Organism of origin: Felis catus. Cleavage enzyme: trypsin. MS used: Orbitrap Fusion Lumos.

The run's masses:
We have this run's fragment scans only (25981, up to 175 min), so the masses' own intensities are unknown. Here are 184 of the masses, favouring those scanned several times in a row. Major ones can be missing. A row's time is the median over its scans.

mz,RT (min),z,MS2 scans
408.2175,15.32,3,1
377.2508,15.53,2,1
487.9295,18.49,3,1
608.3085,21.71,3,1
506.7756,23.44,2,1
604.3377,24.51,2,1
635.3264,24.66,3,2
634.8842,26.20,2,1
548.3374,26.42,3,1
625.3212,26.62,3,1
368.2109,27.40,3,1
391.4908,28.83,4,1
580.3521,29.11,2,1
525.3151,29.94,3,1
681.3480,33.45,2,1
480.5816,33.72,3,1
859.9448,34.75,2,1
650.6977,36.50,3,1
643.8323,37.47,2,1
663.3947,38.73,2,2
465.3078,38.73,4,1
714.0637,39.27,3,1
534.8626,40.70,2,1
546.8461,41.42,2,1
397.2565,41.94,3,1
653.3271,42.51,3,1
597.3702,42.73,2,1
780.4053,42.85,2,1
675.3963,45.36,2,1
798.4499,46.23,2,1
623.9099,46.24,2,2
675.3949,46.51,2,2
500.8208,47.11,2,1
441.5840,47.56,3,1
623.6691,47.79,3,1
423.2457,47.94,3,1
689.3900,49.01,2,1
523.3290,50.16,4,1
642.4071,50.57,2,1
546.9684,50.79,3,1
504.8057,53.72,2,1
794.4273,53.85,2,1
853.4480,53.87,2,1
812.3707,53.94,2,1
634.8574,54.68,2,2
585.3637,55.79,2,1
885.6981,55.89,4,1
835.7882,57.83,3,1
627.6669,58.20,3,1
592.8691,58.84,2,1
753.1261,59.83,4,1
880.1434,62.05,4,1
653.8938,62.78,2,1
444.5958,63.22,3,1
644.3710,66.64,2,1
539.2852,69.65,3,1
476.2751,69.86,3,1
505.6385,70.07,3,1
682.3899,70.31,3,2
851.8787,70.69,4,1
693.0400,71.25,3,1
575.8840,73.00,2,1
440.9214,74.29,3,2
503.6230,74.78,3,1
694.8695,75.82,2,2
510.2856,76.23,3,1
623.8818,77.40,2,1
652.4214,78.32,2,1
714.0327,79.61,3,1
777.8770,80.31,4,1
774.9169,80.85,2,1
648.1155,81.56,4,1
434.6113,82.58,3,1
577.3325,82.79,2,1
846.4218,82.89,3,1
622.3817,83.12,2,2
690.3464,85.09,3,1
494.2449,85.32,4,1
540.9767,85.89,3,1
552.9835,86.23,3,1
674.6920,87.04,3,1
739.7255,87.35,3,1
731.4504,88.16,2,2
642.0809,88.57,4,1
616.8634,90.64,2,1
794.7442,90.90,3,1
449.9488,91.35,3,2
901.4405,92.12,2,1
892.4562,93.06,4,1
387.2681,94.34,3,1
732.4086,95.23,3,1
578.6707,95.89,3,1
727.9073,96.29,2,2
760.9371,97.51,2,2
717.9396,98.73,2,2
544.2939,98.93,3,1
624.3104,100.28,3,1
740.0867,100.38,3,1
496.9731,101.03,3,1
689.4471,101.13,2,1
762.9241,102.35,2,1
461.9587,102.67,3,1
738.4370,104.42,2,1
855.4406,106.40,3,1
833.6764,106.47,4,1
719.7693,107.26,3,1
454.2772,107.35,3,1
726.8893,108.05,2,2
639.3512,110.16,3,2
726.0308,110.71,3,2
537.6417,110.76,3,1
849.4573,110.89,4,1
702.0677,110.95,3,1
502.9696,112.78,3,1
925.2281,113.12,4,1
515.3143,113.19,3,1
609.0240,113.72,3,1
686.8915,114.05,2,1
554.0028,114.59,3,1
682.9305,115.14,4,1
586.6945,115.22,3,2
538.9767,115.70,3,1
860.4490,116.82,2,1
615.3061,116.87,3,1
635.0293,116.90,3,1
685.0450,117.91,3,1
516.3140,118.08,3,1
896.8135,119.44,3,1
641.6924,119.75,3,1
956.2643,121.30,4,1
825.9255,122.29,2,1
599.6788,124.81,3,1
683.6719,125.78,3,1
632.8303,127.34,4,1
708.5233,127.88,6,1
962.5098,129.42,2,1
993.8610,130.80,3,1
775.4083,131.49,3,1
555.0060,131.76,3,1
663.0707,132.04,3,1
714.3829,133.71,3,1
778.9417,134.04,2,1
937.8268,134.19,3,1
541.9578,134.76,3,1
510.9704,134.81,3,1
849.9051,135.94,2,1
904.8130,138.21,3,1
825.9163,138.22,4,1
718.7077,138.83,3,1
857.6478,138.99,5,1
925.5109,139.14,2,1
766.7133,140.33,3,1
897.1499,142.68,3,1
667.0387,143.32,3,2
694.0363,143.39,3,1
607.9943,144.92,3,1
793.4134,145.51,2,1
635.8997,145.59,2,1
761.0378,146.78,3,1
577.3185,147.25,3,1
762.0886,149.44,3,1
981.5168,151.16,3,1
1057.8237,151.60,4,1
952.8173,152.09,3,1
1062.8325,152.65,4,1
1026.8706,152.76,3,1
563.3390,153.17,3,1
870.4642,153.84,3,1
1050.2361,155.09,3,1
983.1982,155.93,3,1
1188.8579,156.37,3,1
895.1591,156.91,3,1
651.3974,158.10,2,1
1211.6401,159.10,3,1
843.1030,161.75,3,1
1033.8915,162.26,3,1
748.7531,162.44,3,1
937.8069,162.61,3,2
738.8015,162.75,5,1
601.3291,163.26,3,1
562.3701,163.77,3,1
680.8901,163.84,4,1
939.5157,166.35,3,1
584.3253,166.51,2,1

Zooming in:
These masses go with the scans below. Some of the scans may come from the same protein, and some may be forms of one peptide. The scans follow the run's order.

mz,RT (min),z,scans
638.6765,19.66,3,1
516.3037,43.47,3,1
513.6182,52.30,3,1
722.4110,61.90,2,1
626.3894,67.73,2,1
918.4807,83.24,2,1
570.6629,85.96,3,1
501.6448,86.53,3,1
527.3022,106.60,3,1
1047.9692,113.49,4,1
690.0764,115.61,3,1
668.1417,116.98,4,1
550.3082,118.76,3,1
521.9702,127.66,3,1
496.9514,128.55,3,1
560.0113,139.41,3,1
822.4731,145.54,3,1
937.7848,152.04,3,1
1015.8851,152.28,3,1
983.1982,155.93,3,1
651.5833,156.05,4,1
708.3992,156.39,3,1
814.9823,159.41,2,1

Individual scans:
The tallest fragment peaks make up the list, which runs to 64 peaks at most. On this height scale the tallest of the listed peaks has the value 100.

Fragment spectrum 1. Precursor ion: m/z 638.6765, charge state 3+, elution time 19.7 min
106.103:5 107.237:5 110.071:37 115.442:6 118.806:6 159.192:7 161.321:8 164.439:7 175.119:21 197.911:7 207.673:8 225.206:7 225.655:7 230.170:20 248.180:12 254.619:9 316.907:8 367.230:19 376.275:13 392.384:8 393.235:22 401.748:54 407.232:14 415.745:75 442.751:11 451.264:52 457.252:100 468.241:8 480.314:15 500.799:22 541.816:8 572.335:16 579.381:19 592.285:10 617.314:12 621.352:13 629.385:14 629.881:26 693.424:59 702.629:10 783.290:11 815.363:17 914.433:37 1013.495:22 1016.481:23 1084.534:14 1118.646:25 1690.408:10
Plausible peptides:
* (tmt)-HIVNHAVVNEDPNAR (confidence 0.99)
Protein: Kinesin family member 13B (KIF13B, A0ABI7YWQ4)
Peaks accounted for: 110.071 is imm(H) | 175.119 is y1 | 230.170 is whole tag | 367.230 is b1 | 407.232 is b5-NH3++ | 415.745 is b5++ | 442.751 is b6-NH3++ | 451.264 is b6++ | 457.252 is y4 | 480.314 is b2 | 500.799 is b7++ | 541.816 is b8-NH3++ | 579.381 is b3 | 693.424 is b4 | 815.363 is y7 | 914.433 is y8 | 1013.495 is y9 | 1084.534 is y10

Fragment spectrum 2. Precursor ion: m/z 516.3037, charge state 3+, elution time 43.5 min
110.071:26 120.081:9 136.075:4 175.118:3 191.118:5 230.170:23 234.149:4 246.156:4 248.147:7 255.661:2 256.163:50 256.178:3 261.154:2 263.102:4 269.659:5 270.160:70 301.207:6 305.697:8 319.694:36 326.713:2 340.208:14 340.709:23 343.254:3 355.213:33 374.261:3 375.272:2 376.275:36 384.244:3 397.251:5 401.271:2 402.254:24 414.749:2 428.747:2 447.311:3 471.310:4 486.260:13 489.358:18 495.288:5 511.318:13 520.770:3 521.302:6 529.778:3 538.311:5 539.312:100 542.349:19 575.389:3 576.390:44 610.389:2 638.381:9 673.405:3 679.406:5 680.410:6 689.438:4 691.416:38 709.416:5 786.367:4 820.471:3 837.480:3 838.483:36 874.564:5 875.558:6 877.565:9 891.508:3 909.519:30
Plausible peptides:
* (tmt)-ATHVAFDSLK(tmt) (confidence 0.99)
Protein: Phospholipid/glycerol acyltransferase domain-containing protein (AGPAT5, A0ABI7VVJ4)
Peaks accounted for: 110.071 is imm(H) | 120.081 is imm(F) | 230.170 is whole tag | 261.154 is b3-H2O++ | 263.102 is internal-FD | 270.160 is b3++ | 301.207 is b1 | 319.694 is b4++ | 355.213 is b5++ | 374.261 is a2 | 376.275 is y1 | 384.244 is b2-H2O | 402.254 is b2 | 428.747 is b6++ | 486.260 is b7++ | 489.358 is y2 | 511.318 is a3 | 520.770 is b8-H2O++ | 521.302 is b3-H2O | 529.778 is b8++ | 539.312 is b3 | 576.390 is y3 | 610.389 is a4 | 638.381 is b4 | 673.405 is y4-H2O | 691.416 is y4 | 709.416 is b5 | 820.471 is y5-H2O | 838.483 is y5 | 891.508 is y6-H2O | 909.519 is y6

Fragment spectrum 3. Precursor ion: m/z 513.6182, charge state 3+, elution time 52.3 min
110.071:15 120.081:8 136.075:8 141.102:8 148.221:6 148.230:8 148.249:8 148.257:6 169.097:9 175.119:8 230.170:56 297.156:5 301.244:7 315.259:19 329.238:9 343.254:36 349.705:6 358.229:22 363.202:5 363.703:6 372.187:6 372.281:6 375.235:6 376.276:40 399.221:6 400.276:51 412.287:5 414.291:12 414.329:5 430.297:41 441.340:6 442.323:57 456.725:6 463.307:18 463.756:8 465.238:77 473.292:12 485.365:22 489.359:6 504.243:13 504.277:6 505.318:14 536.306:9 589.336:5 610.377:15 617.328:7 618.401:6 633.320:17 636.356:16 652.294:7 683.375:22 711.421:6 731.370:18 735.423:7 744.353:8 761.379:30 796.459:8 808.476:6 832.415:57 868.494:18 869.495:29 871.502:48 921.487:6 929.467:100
Plausible peptides:
* (tmt)-NC(cam)LNPTFSK(tmt) (confidence 0.99)
Protein: C2 domain-containing protein (CPNE3, A0ABI7XRD3)
Peaks accounted for: 120.081 is imm(F) | 230.170 is whole tag | 376.276 is y1 | 463.307 is y2 | 504.243 is b2 | 589.336 is a3 | 610.377 is y3 | 617.328 is b3 | 711.421 is y4 | 731.370 is b4 | 808.476 is y5 | 929.467 is b6

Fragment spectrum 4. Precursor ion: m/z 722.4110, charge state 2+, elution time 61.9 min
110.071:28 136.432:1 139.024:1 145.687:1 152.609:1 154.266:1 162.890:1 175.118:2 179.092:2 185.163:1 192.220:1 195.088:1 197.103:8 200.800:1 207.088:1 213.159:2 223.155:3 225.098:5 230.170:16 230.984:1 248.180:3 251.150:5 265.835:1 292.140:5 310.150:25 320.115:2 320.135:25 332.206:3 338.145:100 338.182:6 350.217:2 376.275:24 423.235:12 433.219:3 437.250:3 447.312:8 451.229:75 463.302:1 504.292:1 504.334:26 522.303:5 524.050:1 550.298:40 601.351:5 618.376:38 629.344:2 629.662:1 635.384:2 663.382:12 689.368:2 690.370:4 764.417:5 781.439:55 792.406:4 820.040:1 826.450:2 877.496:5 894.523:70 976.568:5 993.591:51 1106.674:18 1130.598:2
Plausible peptides:
* (ac)-ASHLVLYNGAK(tmt) (confidence 0.99)
Protein: NADP-dependent oxidoreductase domain-containing protein (AKR1B1, A0ABI7WVV4)
Peaks accounted for: 110.071 is imm(H) | 185.163 is internal-LV-CO | 197.103 is internal-SH-CO | 207.088 is internal-SH-H2O | 213.159 is internal-LV | 223.155 is internal-HL-CO | 225.098 is internal-SH | 230.170 is whole tag | 251.150 is internal-HL | 310.150 is a3 | 320.135 is b3-H2O | 338.145 is b3 | 338.182 is internal-SHL | 350.217 is internal-HLV | 376.275 is y1 | 423.235 is a4 | 433.219 is b4-H2O | 437.250 is internal-SHLV | 447.312 is y2 | 451.229 is b4 | 463.302 is internal-HLVL | 504.334 is y3 | 522.303 is a5 | 550.298 is b5 | 601.351 is y4-NH3 | 618.376 is y4 | 635.384 is a6 | 663.382 is b6 | 764.417 is y5-NH3 | 781.439 is y5 | 826.450 is b7 | 877.496 is y6-NH3 | 894.523 is y6 | 976.568 is y7-NH3 | 993.591 is y7 | 1106.674 is y8

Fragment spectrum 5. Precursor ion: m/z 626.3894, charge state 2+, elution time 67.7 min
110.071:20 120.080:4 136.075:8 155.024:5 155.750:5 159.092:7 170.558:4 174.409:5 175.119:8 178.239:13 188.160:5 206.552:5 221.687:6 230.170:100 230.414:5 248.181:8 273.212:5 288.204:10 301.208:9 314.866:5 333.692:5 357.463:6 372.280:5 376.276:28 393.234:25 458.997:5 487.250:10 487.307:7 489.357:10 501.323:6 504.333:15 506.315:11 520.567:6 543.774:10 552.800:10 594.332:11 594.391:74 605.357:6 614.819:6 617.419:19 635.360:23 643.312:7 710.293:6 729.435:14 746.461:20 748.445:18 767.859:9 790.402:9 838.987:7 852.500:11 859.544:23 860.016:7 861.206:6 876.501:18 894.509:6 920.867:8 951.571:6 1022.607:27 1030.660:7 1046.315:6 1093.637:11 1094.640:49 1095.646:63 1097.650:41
Plausible peptides: none found

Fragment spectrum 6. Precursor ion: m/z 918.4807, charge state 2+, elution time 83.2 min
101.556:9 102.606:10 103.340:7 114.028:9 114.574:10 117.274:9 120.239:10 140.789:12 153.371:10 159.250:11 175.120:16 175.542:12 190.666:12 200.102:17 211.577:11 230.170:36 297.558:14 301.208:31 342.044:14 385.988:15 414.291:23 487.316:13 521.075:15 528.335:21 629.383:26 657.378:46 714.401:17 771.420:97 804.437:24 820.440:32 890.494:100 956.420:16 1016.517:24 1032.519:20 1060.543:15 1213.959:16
Plausible peptides:
* (tmt)-AINEYPDSC(cam)AVLVR (confidence 0.99)
Protein: Methylthioribulose-1-phosphate dehydratase (APIP, A0ABI7YLJ1)
Peaks accounted for: 175.120 is y1 | 230.170 is whole tag | 301.208 is b1 | 414.291 is b2 | 528.335 is b3 | 629.383 is a4 | 657.378 is b4 | 804.437 is y7 | 820.440 is b5 | 1016.517 is y9 | 1032.519 is b7

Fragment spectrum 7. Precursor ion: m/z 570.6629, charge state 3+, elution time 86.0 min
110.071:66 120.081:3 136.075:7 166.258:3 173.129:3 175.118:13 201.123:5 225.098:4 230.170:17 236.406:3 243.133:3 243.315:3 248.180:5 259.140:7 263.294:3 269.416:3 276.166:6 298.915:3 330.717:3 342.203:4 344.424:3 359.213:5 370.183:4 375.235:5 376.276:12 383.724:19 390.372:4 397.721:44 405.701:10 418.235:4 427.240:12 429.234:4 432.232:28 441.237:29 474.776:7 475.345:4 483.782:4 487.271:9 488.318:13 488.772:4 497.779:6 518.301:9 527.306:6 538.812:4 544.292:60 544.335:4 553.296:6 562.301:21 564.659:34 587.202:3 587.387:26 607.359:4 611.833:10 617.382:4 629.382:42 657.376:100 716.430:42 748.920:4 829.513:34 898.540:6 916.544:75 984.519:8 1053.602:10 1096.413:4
Plausible peptides:
* (tmt)-EQGIHSLEVLVTR (confidence 0.99)
Protein: Caseinolytic mitochondrial matrix peptidase chaperone subunit B (CLPB, A0ABI7YLT9)
Peaks accounted for: 110.071 is imm(H) | 173.129 is internal-SL-CO | 175.118 is y1 | 201.123 is internal-SL | 225.098 is internal-HS | 230.170 is whole tag | 243.133 is internal-LE | 259.140 is y2-NH3 | 276.166 is y2 | 342.203 is internal-LEV | 359.213 is b1 | 375.235 is y3 | 397.721 is b5++ | 429.234 is internal-SLEV | 432.232 is b6-H2O++ | 441.237 is b6++ | 487.271 is b2 | 488.318 is y4 | 488.772 is b7-H2O++ | 497.779 is b7++ | 518.301 is y9-H2O++ | 527.306 is y9++ | 544.292 is b3 | 553.296 is b8-H2O++ | 562.301 is b8++ | 564.659 is precursor-H2O+++ | 587.387 is y5 | 611.833 is b9++ | 629.382 is a4 | 657.376 is b4 | 716.430 is y6 | 829.513 is y7 | 898.540 is y8-H2O | 916.544 is y8 | 1053.602 is y9

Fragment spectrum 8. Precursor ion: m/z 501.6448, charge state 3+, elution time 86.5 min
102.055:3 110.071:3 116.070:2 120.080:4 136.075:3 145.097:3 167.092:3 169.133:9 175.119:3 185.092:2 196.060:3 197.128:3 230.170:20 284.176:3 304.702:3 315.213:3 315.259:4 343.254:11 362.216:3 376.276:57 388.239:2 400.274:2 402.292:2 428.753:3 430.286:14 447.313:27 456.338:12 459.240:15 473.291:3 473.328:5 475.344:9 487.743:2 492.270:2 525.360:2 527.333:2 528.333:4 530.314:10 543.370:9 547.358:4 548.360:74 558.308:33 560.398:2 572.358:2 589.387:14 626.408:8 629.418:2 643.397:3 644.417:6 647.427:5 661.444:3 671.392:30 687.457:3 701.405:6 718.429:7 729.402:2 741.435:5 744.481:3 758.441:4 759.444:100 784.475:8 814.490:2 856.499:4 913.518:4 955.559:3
Plausible peptides:
* (tmt)-LLSTDPVTAK(tmt) (confidence 0.99)
Protein: AP complex subunit beta (AP2B1, A0ABI7YT77)
Peaks accounted for: 169.133 is internal-PV-CO | 197.128 is internal-PV | 230.170 is whole tag | 315.213 is y4-H2O++ | 315.259 is a1 | 343.254 is b1 | 376.276 is y1 | 430.286 is y2-NH3 | 447.313 is y2 | 456.338 is b2 | 525.360 is b3-H2O | 543.370 is b3 | 548.360 is y3 | 626.408 is b4-H2O | 629.418 is y4-H2O | 644.417 is b4 | 647.427 is y4 | 741.435 is b5-H2O | 744.481 is y5 | 759.444 is b5 | 856.499 is b6 | 955.559 is b7
Apparently also in the isolation window: (tmt)-DNVLLENVK(tmt), charge 3, m/z 501.30; its peaks: 459.240 is b2 | 475.344 is y2 | 558.308 is b3 | 589.387 is y3 | 671.392 is b4 | 718.429 is y4 | 784.475 is b5 | 913.518 is b6

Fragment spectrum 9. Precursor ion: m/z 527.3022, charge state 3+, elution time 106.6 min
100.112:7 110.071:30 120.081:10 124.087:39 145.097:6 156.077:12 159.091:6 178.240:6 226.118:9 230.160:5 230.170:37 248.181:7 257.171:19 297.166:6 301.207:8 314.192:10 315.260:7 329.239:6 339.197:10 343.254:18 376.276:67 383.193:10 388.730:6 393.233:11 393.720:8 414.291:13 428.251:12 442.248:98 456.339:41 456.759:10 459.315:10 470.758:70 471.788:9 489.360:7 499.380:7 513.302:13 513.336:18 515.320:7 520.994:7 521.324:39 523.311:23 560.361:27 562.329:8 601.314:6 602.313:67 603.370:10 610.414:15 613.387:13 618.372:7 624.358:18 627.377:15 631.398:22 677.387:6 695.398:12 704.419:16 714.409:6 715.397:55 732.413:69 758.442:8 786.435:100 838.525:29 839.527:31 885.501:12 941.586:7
Plausible peptides:
* (tmt)-AWDIAVATM(ox)K(tmt) (confidence 0.99)
Protein: peptidylprolyl isomerase (FKBP4, A0ABI7Z705)
Peaks accounted for: 159.091 is imm(W) | 230.170 is whole tag | 301.207 is b1 | 339.197 is y4-H2O++ | 376.276 is y1 | 388.730 is y5-H2O++ | 459.315 is y2-CH4SO | 523.311 is y2 | 560.361 is y3-CH4SO | 602.313 is b3 | 624.358 is y3 | 631.398 is y4-CH4SO | 677.387 is y4-H2O | 695.398 is y4 | 715.397 is b4 | 758.442 is a5 | 786.435 is b5 | 885.501 is b6

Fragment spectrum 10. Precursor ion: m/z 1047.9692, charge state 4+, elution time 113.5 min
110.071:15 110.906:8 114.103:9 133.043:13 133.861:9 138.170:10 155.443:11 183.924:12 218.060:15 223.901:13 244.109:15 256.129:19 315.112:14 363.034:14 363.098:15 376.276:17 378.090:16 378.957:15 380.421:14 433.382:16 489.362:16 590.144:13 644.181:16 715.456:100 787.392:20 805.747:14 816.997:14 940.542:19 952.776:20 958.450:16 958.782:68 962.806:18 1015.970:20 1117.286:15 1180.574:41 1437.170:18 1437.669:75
Plausible peptides: unidentified

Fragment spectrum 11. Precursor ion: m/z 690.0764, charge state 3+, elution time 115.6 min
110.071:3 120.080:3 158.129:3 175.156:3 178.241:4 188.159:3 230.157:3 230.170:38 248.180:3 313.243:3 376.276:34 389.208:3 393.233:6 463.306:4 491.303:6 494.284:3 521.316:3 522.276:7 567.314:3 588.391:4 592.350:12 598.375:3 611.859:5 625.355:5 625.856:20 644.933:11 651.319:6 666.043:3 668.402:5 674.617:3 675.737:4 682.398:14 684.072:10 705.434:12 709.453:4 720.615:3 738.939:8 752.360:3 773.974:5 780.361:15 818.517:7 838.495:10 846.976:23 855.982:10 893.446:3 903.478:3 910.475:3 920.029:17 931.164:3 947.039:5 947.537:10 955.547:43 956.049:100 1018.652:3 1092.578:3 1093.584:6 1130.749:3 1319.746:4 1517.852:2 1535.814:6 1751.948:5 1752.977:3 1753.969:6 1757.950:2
Plausible peptides:
* (tmt)-YEEEIK(tmt)ILTDK(tmt) (confidence 0.99)
Protein: Tropomyosin 3 (TPM3, A0ABI7ZJ59)
Peaks accounted for: 230.170 is whole tag | 376.276 is y1 | 393.233 is b1 | 491.303 is y2 | 494.284 is a2 | 522.276 is b2 | 588.391 is y6++ | 592.350 is y3 | 625.856 is b6++ | 644.933 is y7++ | 651.319 is b3 | 682.398 is b7++ | 684.072 is precursor-H2O+++ | 705.434 is y4 | 709.453 is y8++ | 738.939 is b8++ | 773.974 is y9++ | 780.361 is b4 | 818.517 is y5 | 838.495 is y10++ | 846.976 is b10++ | 893.446 is b5

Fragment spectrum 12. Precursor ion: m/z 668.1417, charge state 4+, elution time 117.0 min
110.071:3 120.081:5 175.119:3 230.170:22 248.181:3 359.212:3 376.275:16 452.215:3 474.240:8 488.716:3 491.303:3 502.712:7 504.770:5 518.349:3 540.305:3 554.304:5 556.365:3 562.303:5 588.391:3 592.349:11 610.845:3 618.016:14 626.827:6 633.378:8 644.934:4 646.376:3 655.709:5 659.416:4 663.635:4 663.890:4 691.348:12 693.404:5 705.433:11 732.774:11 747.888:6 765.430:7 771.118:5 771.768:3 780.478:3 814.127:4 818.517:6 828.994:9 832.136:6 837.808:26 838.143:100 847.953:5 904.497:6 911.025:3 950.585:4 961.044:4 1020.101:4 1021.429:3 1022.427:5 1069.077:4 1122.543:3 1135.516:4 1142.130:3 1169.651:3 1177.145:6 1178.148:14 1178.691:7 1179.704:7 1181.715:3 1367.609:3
Relative to scan 11, the neutral mass is about 601.33 Da heavier. The peaks in common include scan 11's y1, y2, y3, y4, y5, y6++ and y7++.
Plausible peptides:
* (tmt)-EDK(tmt)YEEEIK(tmt)ILTDK(tmt) (confidence 0.99)
Protein: Tropomyosin 3 (TPM3, A0ABI7ZJ59)
Peaks accounted for: 230.170 is whole tag | 359.212 is b1 | 376.275 is y1 | 474.240 is b2 | 491.303 is y2 | 562.303 is b5++ | 588.391 is y6++ | 592.349 is y3 | 618.016 is b9+++ | 626.827 is b6++ | 644.934 is y7++ | 655.709 is b10+++ | 663.635 is precursor-H2O++++ | 663.890 is precursor-NH3++++ | 691.348 is b7++ | 693.404 is b11+++ | 705.433 is y4 | 732.774 is y12+++ | 747.888 is b8++ | 765.430 is b13+++ | 771.118 is y13+++ | 818.517 is y5 | 911.025 is y11-H2O++

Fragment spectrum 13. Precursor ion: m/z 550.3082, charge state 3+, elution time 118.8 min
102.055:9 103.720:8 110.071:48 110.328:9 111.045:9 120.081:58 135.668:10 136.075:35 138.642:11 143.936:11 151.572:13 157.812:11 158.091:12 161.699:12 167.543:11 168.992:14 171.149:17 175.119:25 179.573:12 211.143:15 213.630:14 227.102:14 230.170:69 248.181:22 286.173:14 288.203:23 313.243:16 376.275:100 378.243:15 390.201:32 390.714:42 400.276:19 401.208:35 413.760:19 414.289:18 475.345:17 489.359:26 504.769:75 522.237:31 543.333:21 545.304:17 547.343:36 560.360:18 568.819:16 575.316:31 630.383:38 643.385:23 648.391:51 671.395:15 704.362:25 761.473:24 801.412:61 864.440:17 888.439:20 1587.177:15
Plausible peptides:
* (tmt)-GLFTISPETGEIR (confidence 0.99)
Protein: Cadherin domain-containing protein (PCDH1, A0ABI8AH08)
Peaks accounted for: 102.055 is imm(E) | 120.081 is imm(F) | 158.091 is y1-NH3 | 175.119 is y1 | 230.170 is whole tag | 288.203 is y2 | 400.276 is b2 | 401.208 is y7++ | 547.343 is b3 | 575.316 is y5 | 630.383 is b4-H2O | 648.391 is b4 | 704.362 is y6 | 761.473 is b5 | 801.412 is y7 | 888.439 is y8

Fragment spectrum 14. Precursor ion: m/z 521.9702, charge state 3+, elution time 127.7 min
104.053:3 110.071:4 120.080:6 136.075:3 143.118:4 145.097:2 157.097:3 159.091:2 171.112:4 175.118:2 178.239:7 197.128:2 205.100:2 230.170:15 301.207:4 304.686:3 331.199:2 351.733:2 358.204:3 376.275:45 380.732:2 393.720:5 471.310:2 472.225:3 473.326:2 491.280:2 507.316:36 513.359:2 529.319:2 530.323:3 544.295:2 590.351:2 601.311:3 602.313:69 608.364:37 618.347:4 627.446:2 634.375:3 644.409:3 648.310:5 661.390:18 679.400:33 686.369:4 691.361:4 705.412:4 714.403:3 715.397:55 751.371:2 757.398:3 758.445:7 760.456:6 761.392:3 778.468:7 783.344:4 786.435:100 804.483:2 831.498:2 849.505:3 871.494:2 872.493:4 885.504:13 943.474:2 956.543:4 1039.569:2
Compared with scan 9, this peptide measures about 16.00 Da lighter. The peaks in common include that scan's b1, b3, b4, b5, b6 and y1. Moved by the same mass: that scan's y2 to 507.316, y3 to 608.364, y4 to 679.400.
Plausible peptides:
* (tmt)-AWDIAVATMK(tmt) (confidence 0.99)
Protein: peptidylprolyl isomerase (FKBP4, A0ABI7Z705)
Peaks accounted for: 104.053 is imm(M) | 143.118 is internal-AV-CO | 159.091 is imm(W) | 171.112 is internal-AV | 230.170 is whole tag | 301.207 is b1 | 304.686 is y3++ | 331.199 is y4-H2O++ | 376.275 is y1 | 380.732 is y5-H2O++ | 507.316 is y2 | 590.351 is y3-H2O | 602.313 is b3 | 608.364 is y3 | 661.390 is y4-H2O | 679.400 is y4 | 715.397 is b4 | 758.445 is a5 | 760.456 is y5-H2O | 778.468 is y5 | 786.435 is b5 | 831.498 is y6-H2O | 849.505 is y6 | 885.504 is b6 | 956.543 is b7 | 1039.569 is b8-H2O
Apparently also in the isolation window: (tmt)-LQYAVISEAWR, charge 3, m/z 522.29; its peaks: 175.118 is y1 | 471.310 is b2 | 634.375 is b3 | 648.310 is y5 | 705.412 is b4 | 761.392 is y6 | 804.483 is b5

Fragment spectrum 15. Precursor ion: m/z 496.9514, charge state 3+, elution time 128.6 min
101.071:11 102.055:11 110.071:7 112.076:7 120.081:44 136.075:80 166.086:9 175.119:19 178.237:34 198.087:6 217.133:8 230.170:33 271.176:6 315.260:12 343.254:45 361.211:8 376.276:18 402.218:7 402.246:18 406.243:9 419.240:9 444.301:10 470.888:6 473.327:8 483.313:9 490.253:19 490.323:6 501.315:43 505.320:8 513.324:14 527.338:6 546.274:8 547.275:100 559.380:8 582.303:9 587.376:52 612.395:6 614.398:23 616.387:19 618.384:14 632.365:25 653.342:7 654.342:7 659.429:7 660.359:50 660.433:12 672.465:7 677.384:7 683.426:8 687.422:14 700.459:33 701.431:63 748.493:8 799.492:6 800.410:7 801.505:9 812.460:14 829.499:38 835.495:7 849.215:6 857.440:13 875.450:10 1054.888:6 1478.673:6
Plausible peptides:
* (tmt)-MEGLQSLVNLR (confidence 0.99)
Protein: Protein phosphatase 1 regulatory subunit 7 (PPP1R7, A0ABI7XGP7)
Peaks accounted for: 101.071 is imm(Q) | 102.055 is imm(E) | 175.119 is y1 | 230.170 is whole tag | 271.176 is y2-NH3 | 361.211 is b1 | 402.246 is y3 | 406.243 is y7-H2O++ | 490.253 is b2 | 501.315 is y4 | 547.275 is b3 | 614.398 is y5 | 632.365 is a4 | 660.359 is b4 | 683.426 is y6-H2O | 701.431 is y6 | 812.460 is y7-NH3 | 857.440 is b6-H2O | 875.450 is b6

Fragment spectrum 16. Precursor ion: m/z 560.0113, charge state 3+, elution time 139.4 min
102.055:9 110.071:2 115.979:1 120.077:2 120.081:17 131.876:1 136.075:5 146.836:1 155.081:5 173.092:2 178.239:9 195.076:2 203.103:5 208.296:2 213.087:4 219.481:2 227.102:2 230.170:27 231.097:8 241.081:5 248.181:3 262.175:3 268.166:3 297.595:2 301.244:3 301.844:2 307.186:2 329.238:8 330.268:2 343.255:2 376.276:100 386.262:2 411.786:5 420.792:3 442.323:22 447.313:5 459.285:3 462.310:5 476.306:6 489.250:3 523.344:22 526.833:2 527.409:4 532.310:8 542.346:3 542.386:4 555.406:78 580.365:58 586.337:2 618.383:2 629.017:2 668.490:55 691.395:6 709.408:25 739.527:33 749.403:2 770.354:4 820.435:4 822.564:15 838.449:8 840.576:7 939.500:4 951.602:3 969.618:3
Plausible peptides:
* (tmt)-VLLIATEEGFK(tmt) (confidence 0.99)
Protein: Galectin (A0ABI8AAP9)
Peaks accounted for: 102.055 is imm(E) | 120.081 is imm(F) | 155.081 is internal-AT-H2O | 173.092 is internal-AT | 203.103 is internal-TE-CO | 213.087 is internal-TE-H2O | 230.170 is whole tag | 231.097 is internal-TE | 262.175 is y2++ | 301.244 is a1 | 329.238 is b1 | 376.276 is y1 | 442.323 is b2 | 523.344 is y2 | 527.409 is a3 | 555.406 is b3 | 580.365 is y3 | 668.490 is b4 | 691.395 is y4-H2O | 709.408 is y4 | 739.527 is b5 | 820.435 is y5-H2O | 822.564 is b6-H2O | 838.449 is y5 | 840.576 is b6 | 939.500 is y6 | 951.602 is b7-H2O | 969.618 is b7

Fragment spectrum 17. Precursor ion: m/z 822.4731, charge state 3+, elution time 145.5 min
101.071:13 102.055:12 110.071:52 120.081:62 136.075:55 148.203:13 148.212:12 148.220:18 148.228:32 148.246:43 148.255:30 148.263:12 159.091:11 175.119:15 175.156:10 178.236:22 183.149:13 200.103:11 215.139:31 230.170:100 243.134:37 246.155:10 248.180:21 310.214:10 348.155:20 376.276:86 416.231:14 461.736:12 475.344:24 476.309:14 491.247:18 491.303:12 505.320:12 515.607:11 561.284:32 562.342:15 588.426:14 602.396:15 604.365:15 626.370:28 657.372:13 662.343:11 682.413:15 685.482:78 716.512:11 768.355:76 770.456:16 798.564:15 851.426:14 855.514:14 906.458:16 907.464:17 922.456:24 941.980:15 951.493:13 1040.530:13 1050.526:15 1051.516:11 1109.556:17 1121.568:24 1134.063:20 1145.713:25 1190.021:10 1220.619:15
Plausible peptides:
* (tmt)-FVQSC(cam)AQAVVPSYIPLVK(tmt) isolated at M+1 (confidence 0.99)
Protein: coproporphyrinogen oxidase (CPOX, A0ABI7XGG9)
Peaks accounted for: 101.071 is imm(Q) | 120.081 is imm(F) | 136.075 is imm(Y) | 230.170 is whole tag | 310.214 is internal-PLV | 348.155 is internal-PSY | 376.276 is y1 | 475.344 is y2 | 476.309 is b2 | 588.426 is y3 | 604.365 is b3 | 685.482 is y4 | 798.564 is y5 | 851.426 is b5 | 922.456 is b6 | 1050.526 is b7 | 1121.568 is b8 | 1145.713 is y8 | 1220.619 is b9

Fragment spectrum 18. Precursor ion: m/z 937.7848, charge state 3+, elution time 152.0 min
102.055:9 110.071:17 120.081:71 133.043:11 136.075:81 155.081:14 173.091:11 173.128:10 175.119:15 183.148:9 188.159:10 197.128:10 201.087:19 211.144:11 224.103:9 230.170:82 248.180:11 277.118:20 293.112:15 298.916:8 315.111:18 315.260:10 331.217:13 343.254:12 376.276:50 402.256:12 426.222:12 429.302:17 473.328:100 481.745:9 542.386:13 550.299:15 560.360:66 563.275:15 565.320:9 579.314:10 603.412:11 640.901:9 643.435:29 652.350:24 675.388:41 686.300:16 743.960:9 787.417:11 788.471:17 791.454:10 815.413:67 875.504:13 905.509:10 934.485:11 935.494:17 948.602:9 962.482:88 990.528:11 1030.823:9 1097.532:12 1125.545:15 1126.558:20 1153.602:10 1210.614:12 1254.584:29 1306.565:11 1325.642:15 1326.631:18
Plausible peptides:
* (tmt)-TAYSYFYEAFEGYDSIDSPK(tmt) (confidence 0.99)
Protein: PCI domain-containing protein (PSMD11, A0ABI7XZ17)
Peaks accounted for: 102.055 is imm(E) | 120.081 is imm(F) | 136.075 is imm(Y) | 173.091 is internal-EA-CO | 201.087 is internal-EA | 230.170 is whole tag | 277.118 is internal-FE | 293.112 is internal-YE | 331.217 is b1 | 376.276 is y1 | 402.256 is b2 | 473.328 is y2 | 560.360 is y3 | 565.320 is b3 | 652.350 is b4 | 675.388 is y4 | 787.417 is a5 | 788.471 is y5 | 815.413 is b5 | 875.504 is y6 | 934.485 is a6 | 962.482 is b6 | 990.528 is y7 | 1125.545 is b7 | 1126.558 is b7 isotope | 1153.602 is y8 | 1210.614 is y9 | 1254.584 is b8

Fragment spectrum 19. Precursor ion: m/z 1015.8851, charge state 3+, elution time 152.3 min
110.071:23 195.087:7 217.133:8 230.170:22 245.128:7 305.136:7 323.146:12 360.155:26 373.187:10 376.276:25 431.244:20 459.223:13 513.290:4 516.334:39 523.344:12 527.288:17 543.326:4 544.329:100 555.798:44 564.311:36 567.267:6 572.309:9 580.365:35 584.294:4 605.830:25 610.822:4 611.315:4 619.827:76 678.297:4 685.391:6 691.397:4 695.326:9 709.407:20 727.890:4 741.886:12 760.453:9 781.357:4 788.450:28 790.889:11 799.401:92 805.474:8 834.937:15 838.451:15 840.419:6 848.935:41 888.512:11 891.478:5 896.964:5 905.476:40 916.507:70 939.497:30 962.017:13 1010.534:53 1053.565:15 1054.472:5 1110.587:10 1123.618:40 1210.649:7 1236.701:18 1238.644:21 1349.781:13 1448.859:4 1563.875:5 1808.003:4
Against scan 16, the neutral mass is about 1367.62 Da heavier. The peaks in common include that scan's y1, y2, y3, y4, y5 and y6.
Plausible peptides:
* (tmt)-GSGIPFQHGQPFDVLLIATEEGFK(tmt) (confidence 0.99)
Protein: Galectin (A0ABI8AAP9)
Peaks accounted for: 110.071 is imm(H) | 195.087 is internal-HG | 217.133 is internal-PF-CO | 230.170 is whole tag | 245.128 is internal-PF | 323.146 is internal-QHG | 360.155 is internal-PFD | 373.187 is internal-PFQ | 376.276 is y1 | 431.244 is b3 | 459.223 is internal-PFDV | 516.334 is a4 | 523.344 is y2 | 527.288 is b8++ | 544.329 is b4 | 555.798 is b9++ | 567.267 is internal-PFQHG | 572.309 is internal-PFDVL | 580.365 is y3 | 610.822 is b10-H2O++ | 611.315 is b10-NH3++ | 619.827 is b10++ | 685.391 is internal-PFDVLL | 691.397 is y4-H2O | 695.326 is internal-PFQHGQ | 709.407 is y4 | 741.886 is b12++ | 760.453 is a6 | 788.450 is b6 | 790.889 is b13-NH3++ | 799.401 is b13++ | 838.451 is y5 | 840.419 is b14-NH3++ | 848.935 is b14++ | 888.512 is a7 | 891.478 is y22+++ | 896.964 is b15-NH3++ | 905.476 is b15++ | 916.507 is b7 | 939.497 is y6 | 962.017 is b16++ | 1010.534 is y7 | 1053.565 is b8 | 1110.587 is b9 | 1123.618 is y8 | 1210.649 is a10 | 1236.701 is y9 | 1238.644 is b10 | 1349.781 is y10 | 1448.859 is y11 | 1563.875 is y12 | 1808.003 is y14

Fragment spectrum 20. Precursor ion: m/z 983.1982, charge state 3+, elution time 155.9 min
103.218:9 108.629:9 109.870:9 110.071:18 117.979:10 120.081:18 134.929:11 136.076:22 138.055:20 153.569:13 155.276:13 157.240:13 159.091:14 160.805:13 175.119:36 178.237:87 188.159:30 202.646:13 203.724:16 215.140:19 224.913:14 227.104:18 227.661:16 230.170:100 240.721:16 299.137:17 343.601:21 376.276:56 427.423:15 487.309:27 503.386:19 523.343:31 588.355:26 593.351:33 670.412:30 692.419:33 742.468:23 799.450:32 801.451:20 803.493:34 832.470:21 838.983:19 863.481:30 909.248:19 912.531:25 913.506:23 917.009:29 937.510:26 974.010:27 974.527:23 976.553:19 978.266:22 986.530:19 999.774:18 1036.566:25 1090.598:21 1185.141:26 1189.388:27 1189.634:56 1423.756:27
Plausible peptides:
* (tmt)-TVYVGNLNSQTTTADQLLEFFK(tmt) (confidence 0.90)
Protein: RRM domain-containing protein (SREK1, A0ABI7Z2X8)
Peaks accounted for: 120.081 is imm(F) | 136.076 is imm(Y) | 230.170 is whole tag | 376.276 is y1 | 523.343 is y2 | 593.351 is b3 | 670.412 is y3 | 692.419 is b4 | 799.450 is y4 | 863.481 is b6 | 912.531 is y5 | 976.553 is b7 | 986.530 is y15++ | 1090.598 is b8 | 1423.756 is y10-NH3

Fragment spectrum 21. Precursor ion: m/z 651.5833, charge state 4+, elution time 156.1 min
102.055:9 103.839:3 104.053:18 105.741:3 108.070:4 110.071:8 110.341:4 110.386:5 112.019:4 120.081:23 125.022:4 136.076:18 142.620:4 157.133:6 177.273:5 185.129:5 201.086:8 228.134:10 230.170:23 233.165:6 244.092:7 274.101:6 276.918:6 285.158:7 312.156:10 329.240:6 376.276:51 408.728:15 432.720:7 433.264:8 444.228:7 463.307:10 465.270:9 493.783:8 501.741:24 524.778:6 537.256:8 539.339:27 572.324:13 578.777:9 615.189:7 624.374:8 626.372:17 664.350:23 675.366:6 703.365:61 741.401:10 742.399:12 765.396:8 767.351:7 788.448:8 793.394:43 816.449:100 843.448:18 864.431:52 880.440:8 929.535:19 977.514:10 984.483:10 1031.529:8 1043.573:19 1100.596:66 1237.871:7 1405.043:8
Plausible peptides:
* (tmt)-TAFDEAIAELDTLNEDSYK(tmt) (confidence 0.99)
Protein: 14-3-3 protein theta (YWHAB, A0ABI7VTP6)
Peaks accounted for: 102.055 is imm(E) | 120.081 is imm(F) | 136.076 is imm(Y) | 230.170 is whole tag | 376.276 is y1 | 539.339 is y2 | 626.372 is y3 | 664.350 is b4 | 741.401 is y4 | 765.396 is a5 | 793.394 is b5 | 864.431 is b6 | 977.514 is b7 | 984.483 is y6

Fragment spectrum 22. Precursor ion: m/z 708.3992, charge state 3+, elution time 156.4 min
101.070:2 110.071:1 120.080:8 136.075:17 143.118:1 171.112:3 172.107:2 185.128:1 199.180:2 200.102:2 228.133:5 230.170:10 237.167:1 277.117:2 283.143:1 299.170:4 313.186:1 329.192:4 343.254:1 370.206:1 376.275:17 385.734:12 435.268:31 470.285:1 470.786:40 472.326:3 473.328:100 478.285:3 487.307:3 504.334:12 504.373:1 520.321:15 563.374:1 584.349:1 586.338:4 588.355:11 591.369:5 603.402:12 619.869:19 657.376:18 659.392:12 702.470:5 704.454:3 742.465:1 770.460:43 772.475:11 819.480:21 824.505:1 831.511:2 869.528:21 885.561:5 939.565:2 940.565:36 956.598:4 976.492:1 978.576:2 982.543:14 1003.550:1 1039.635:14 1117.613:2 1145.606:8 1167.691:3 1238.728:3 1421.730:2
Plausible peptides:
* (tmt)-TFIIDYYFEVVQK(tmt) (confidence 0.99)
Protein: C2 domain-containing protein (CPNE3, A0ABI7XRD3)
Peaks accounted for: 101.070 is imm(Q) | 120.080 is imm(F) | 136.075 is imm(Y) | 230.170 is whole tag | 376.275 is y1 | 478.285 is b2 | 487.307 is y2-NH3 | 504.334 is y2 | 563.374 is a3 | 591.369 is b3 | 603.402 is y3 | 702.470 is y4 | 704.454 is b4 | 819.480 is b5 | 831.511 is y5 | 978.576 is y6 | 982.543 is b6 | 1117.613 is a7 | 1145.606 is b7

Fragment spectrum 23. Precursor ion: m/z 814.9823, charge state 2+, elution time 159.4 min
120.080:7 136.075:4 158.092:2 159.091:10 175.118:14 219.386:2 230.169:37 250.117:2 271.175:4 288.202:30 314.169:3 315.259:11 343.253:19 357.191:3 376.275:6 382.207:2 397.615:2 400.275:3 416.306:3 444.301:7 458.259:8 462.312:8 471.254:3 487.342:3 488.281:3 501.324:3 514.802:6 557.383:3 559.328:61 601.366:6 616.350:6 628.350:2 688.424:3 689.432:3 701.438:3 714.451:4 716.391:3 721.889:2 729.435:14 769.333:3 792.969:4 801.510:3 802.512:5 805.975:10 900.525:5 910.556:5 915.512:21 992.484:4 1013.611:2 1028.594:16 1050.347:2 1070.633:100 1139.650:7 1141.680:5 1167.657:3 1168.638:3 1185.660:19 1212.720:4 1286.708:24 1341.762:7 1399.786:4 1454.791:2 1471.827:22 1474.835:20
Plausible peptides:
* (tmt)-LTN(deam)GIWILAELR (confidence 0.99)
Protein: AP complex subunit beta (AP2B1, A0ABI7YT77)
Peaks accounted for: 158.092 is y1-NH3 | 159.091 is imm(W) | 175.118 is y1 | 230.169 is whole tag | 271.175 is y2-NH3 | 288.202 is y2 | 314.169 is internal-LAE | 315.259 is a1 | 343.253 is b1 | 357.191 is internal-GIW | 416.306 is a2 | 444.301 is b2 | 471.254 is y4-NH3 | 488.281 is y4 | 559.328 is b3 | 601.366 is y5 | 616.350 is b4 | 701.438 is a5 | 714.451 is y6 | 729.435 is b5 | 805.975 is precursor-H2O++ | 900.525 is y7 | 915.512 is b6 | 1013.611 is y8 | 1028.594 is b7 | 1070.633 is y9 | 1141.680 is b8 | 1167.657 is y10-H2O | 1168.638 is y10-NH3 | 1185.660 is y10 | 1212.720 is b9 | 1286.708 is y11 | 1341.762 is b10

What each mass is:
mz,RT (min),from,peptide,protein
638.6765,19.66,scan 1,(tmt)-HIVNHAVVNEDPNAR,KIF13B
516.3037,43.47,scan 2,(tmt)-ATHVAFDSLK(tmt),AGPAT5
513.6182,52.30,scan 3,(tmt)-NC(cam)LNPTFSK(tmt),CPNE3
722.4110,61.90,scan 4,(ac)-ASHLVLYNGAK(tmt),AKR1B1
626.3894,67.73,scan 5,unassigned,-
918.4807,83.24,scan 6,(tmt)-AINEYPDSC(cam)AVLVR,APIP
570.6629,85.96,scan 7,(tmt)-EQGIHSLEVLVTR,CLPB
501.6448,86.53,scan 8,(tmt)-LLSTDPVTAK(tmt),AP2B1
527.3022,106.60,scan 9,(tmt)-AWDIAVATM(ox)K(tmt),FKBP4
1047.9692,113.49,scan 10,unassigned,-
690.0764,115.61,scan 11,(tmt)-YEEEIK(tmt)ILTDK(tmt),TPM3
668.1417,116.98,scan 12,(tmt)-EDK(tmt)YEEEIK(tmt)ILTDK(tmt),TPM3
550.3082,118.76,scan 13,(tmt)-GLFTISPETGEIR,PCDH1
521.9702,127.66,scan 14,(tmt)-AWDIAVATMK(tmt),FKBP4
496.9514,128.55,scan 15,(tmt)-MEGLQSLVNLR,PPP1R7
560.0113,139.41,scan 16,(tmt)-VLLIATEEGFK(tmt),Galectin (A0ABI8AAP9)
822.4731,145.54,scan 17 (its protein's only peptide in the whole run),(tmt)-FVQSC(cam)AQAVVPSYIPLVK(tmt) isolated at M+1,CPOX (rests on one peptide)
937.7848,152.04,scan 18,(tmt)-TAYSYFYEAFEGYDSIDSPK(tmt),PSMD11
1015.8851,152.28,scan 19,(tmt)-GSGIPFQHGQPFDVLLIATEEGFK(tmt),Galectin (A0ABI8AAP9)
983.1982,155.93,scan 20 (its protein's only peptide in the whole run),(tmt)-TVYVGNLNSQTTTADQLLEFFK(tmt),SREK1 (rests on one peptide)
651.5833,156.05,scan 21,(tmt)-TAFDEAIAELDTLNEDSYK(tmt),YWHAB
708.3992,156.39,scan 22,(tmt)-TFIIDYYFEVVQK(tmt),CPNE3
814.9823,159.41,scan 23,(tmt)-LTN(deam)GIWILAELR,AP2B1

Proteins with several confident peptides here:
- Scans 3 and 22: 2 peptides of C2 domain-containing protein (CPNE3, A0ABI7XRD3). These scans cover residues 53-74 of its 533 residues.
- Scans 8 and 23: 2 peptides of AP complex subunit beta (AP2B1, A0ABI7YT77). These scans cover residues 529-538 and 907-918 of its 951 residues.
- Scans 11 and 12: 2 peptides of Tropomyosin 3 (TPM3, A0ABI7ZJ59). These scans cover residues 219-232 of its 285 residues.
- Scans 16 and 19: 2 peptides of Galectin (A0ABI8AAP9). These scans cover residues 79-102 of its 166 residues.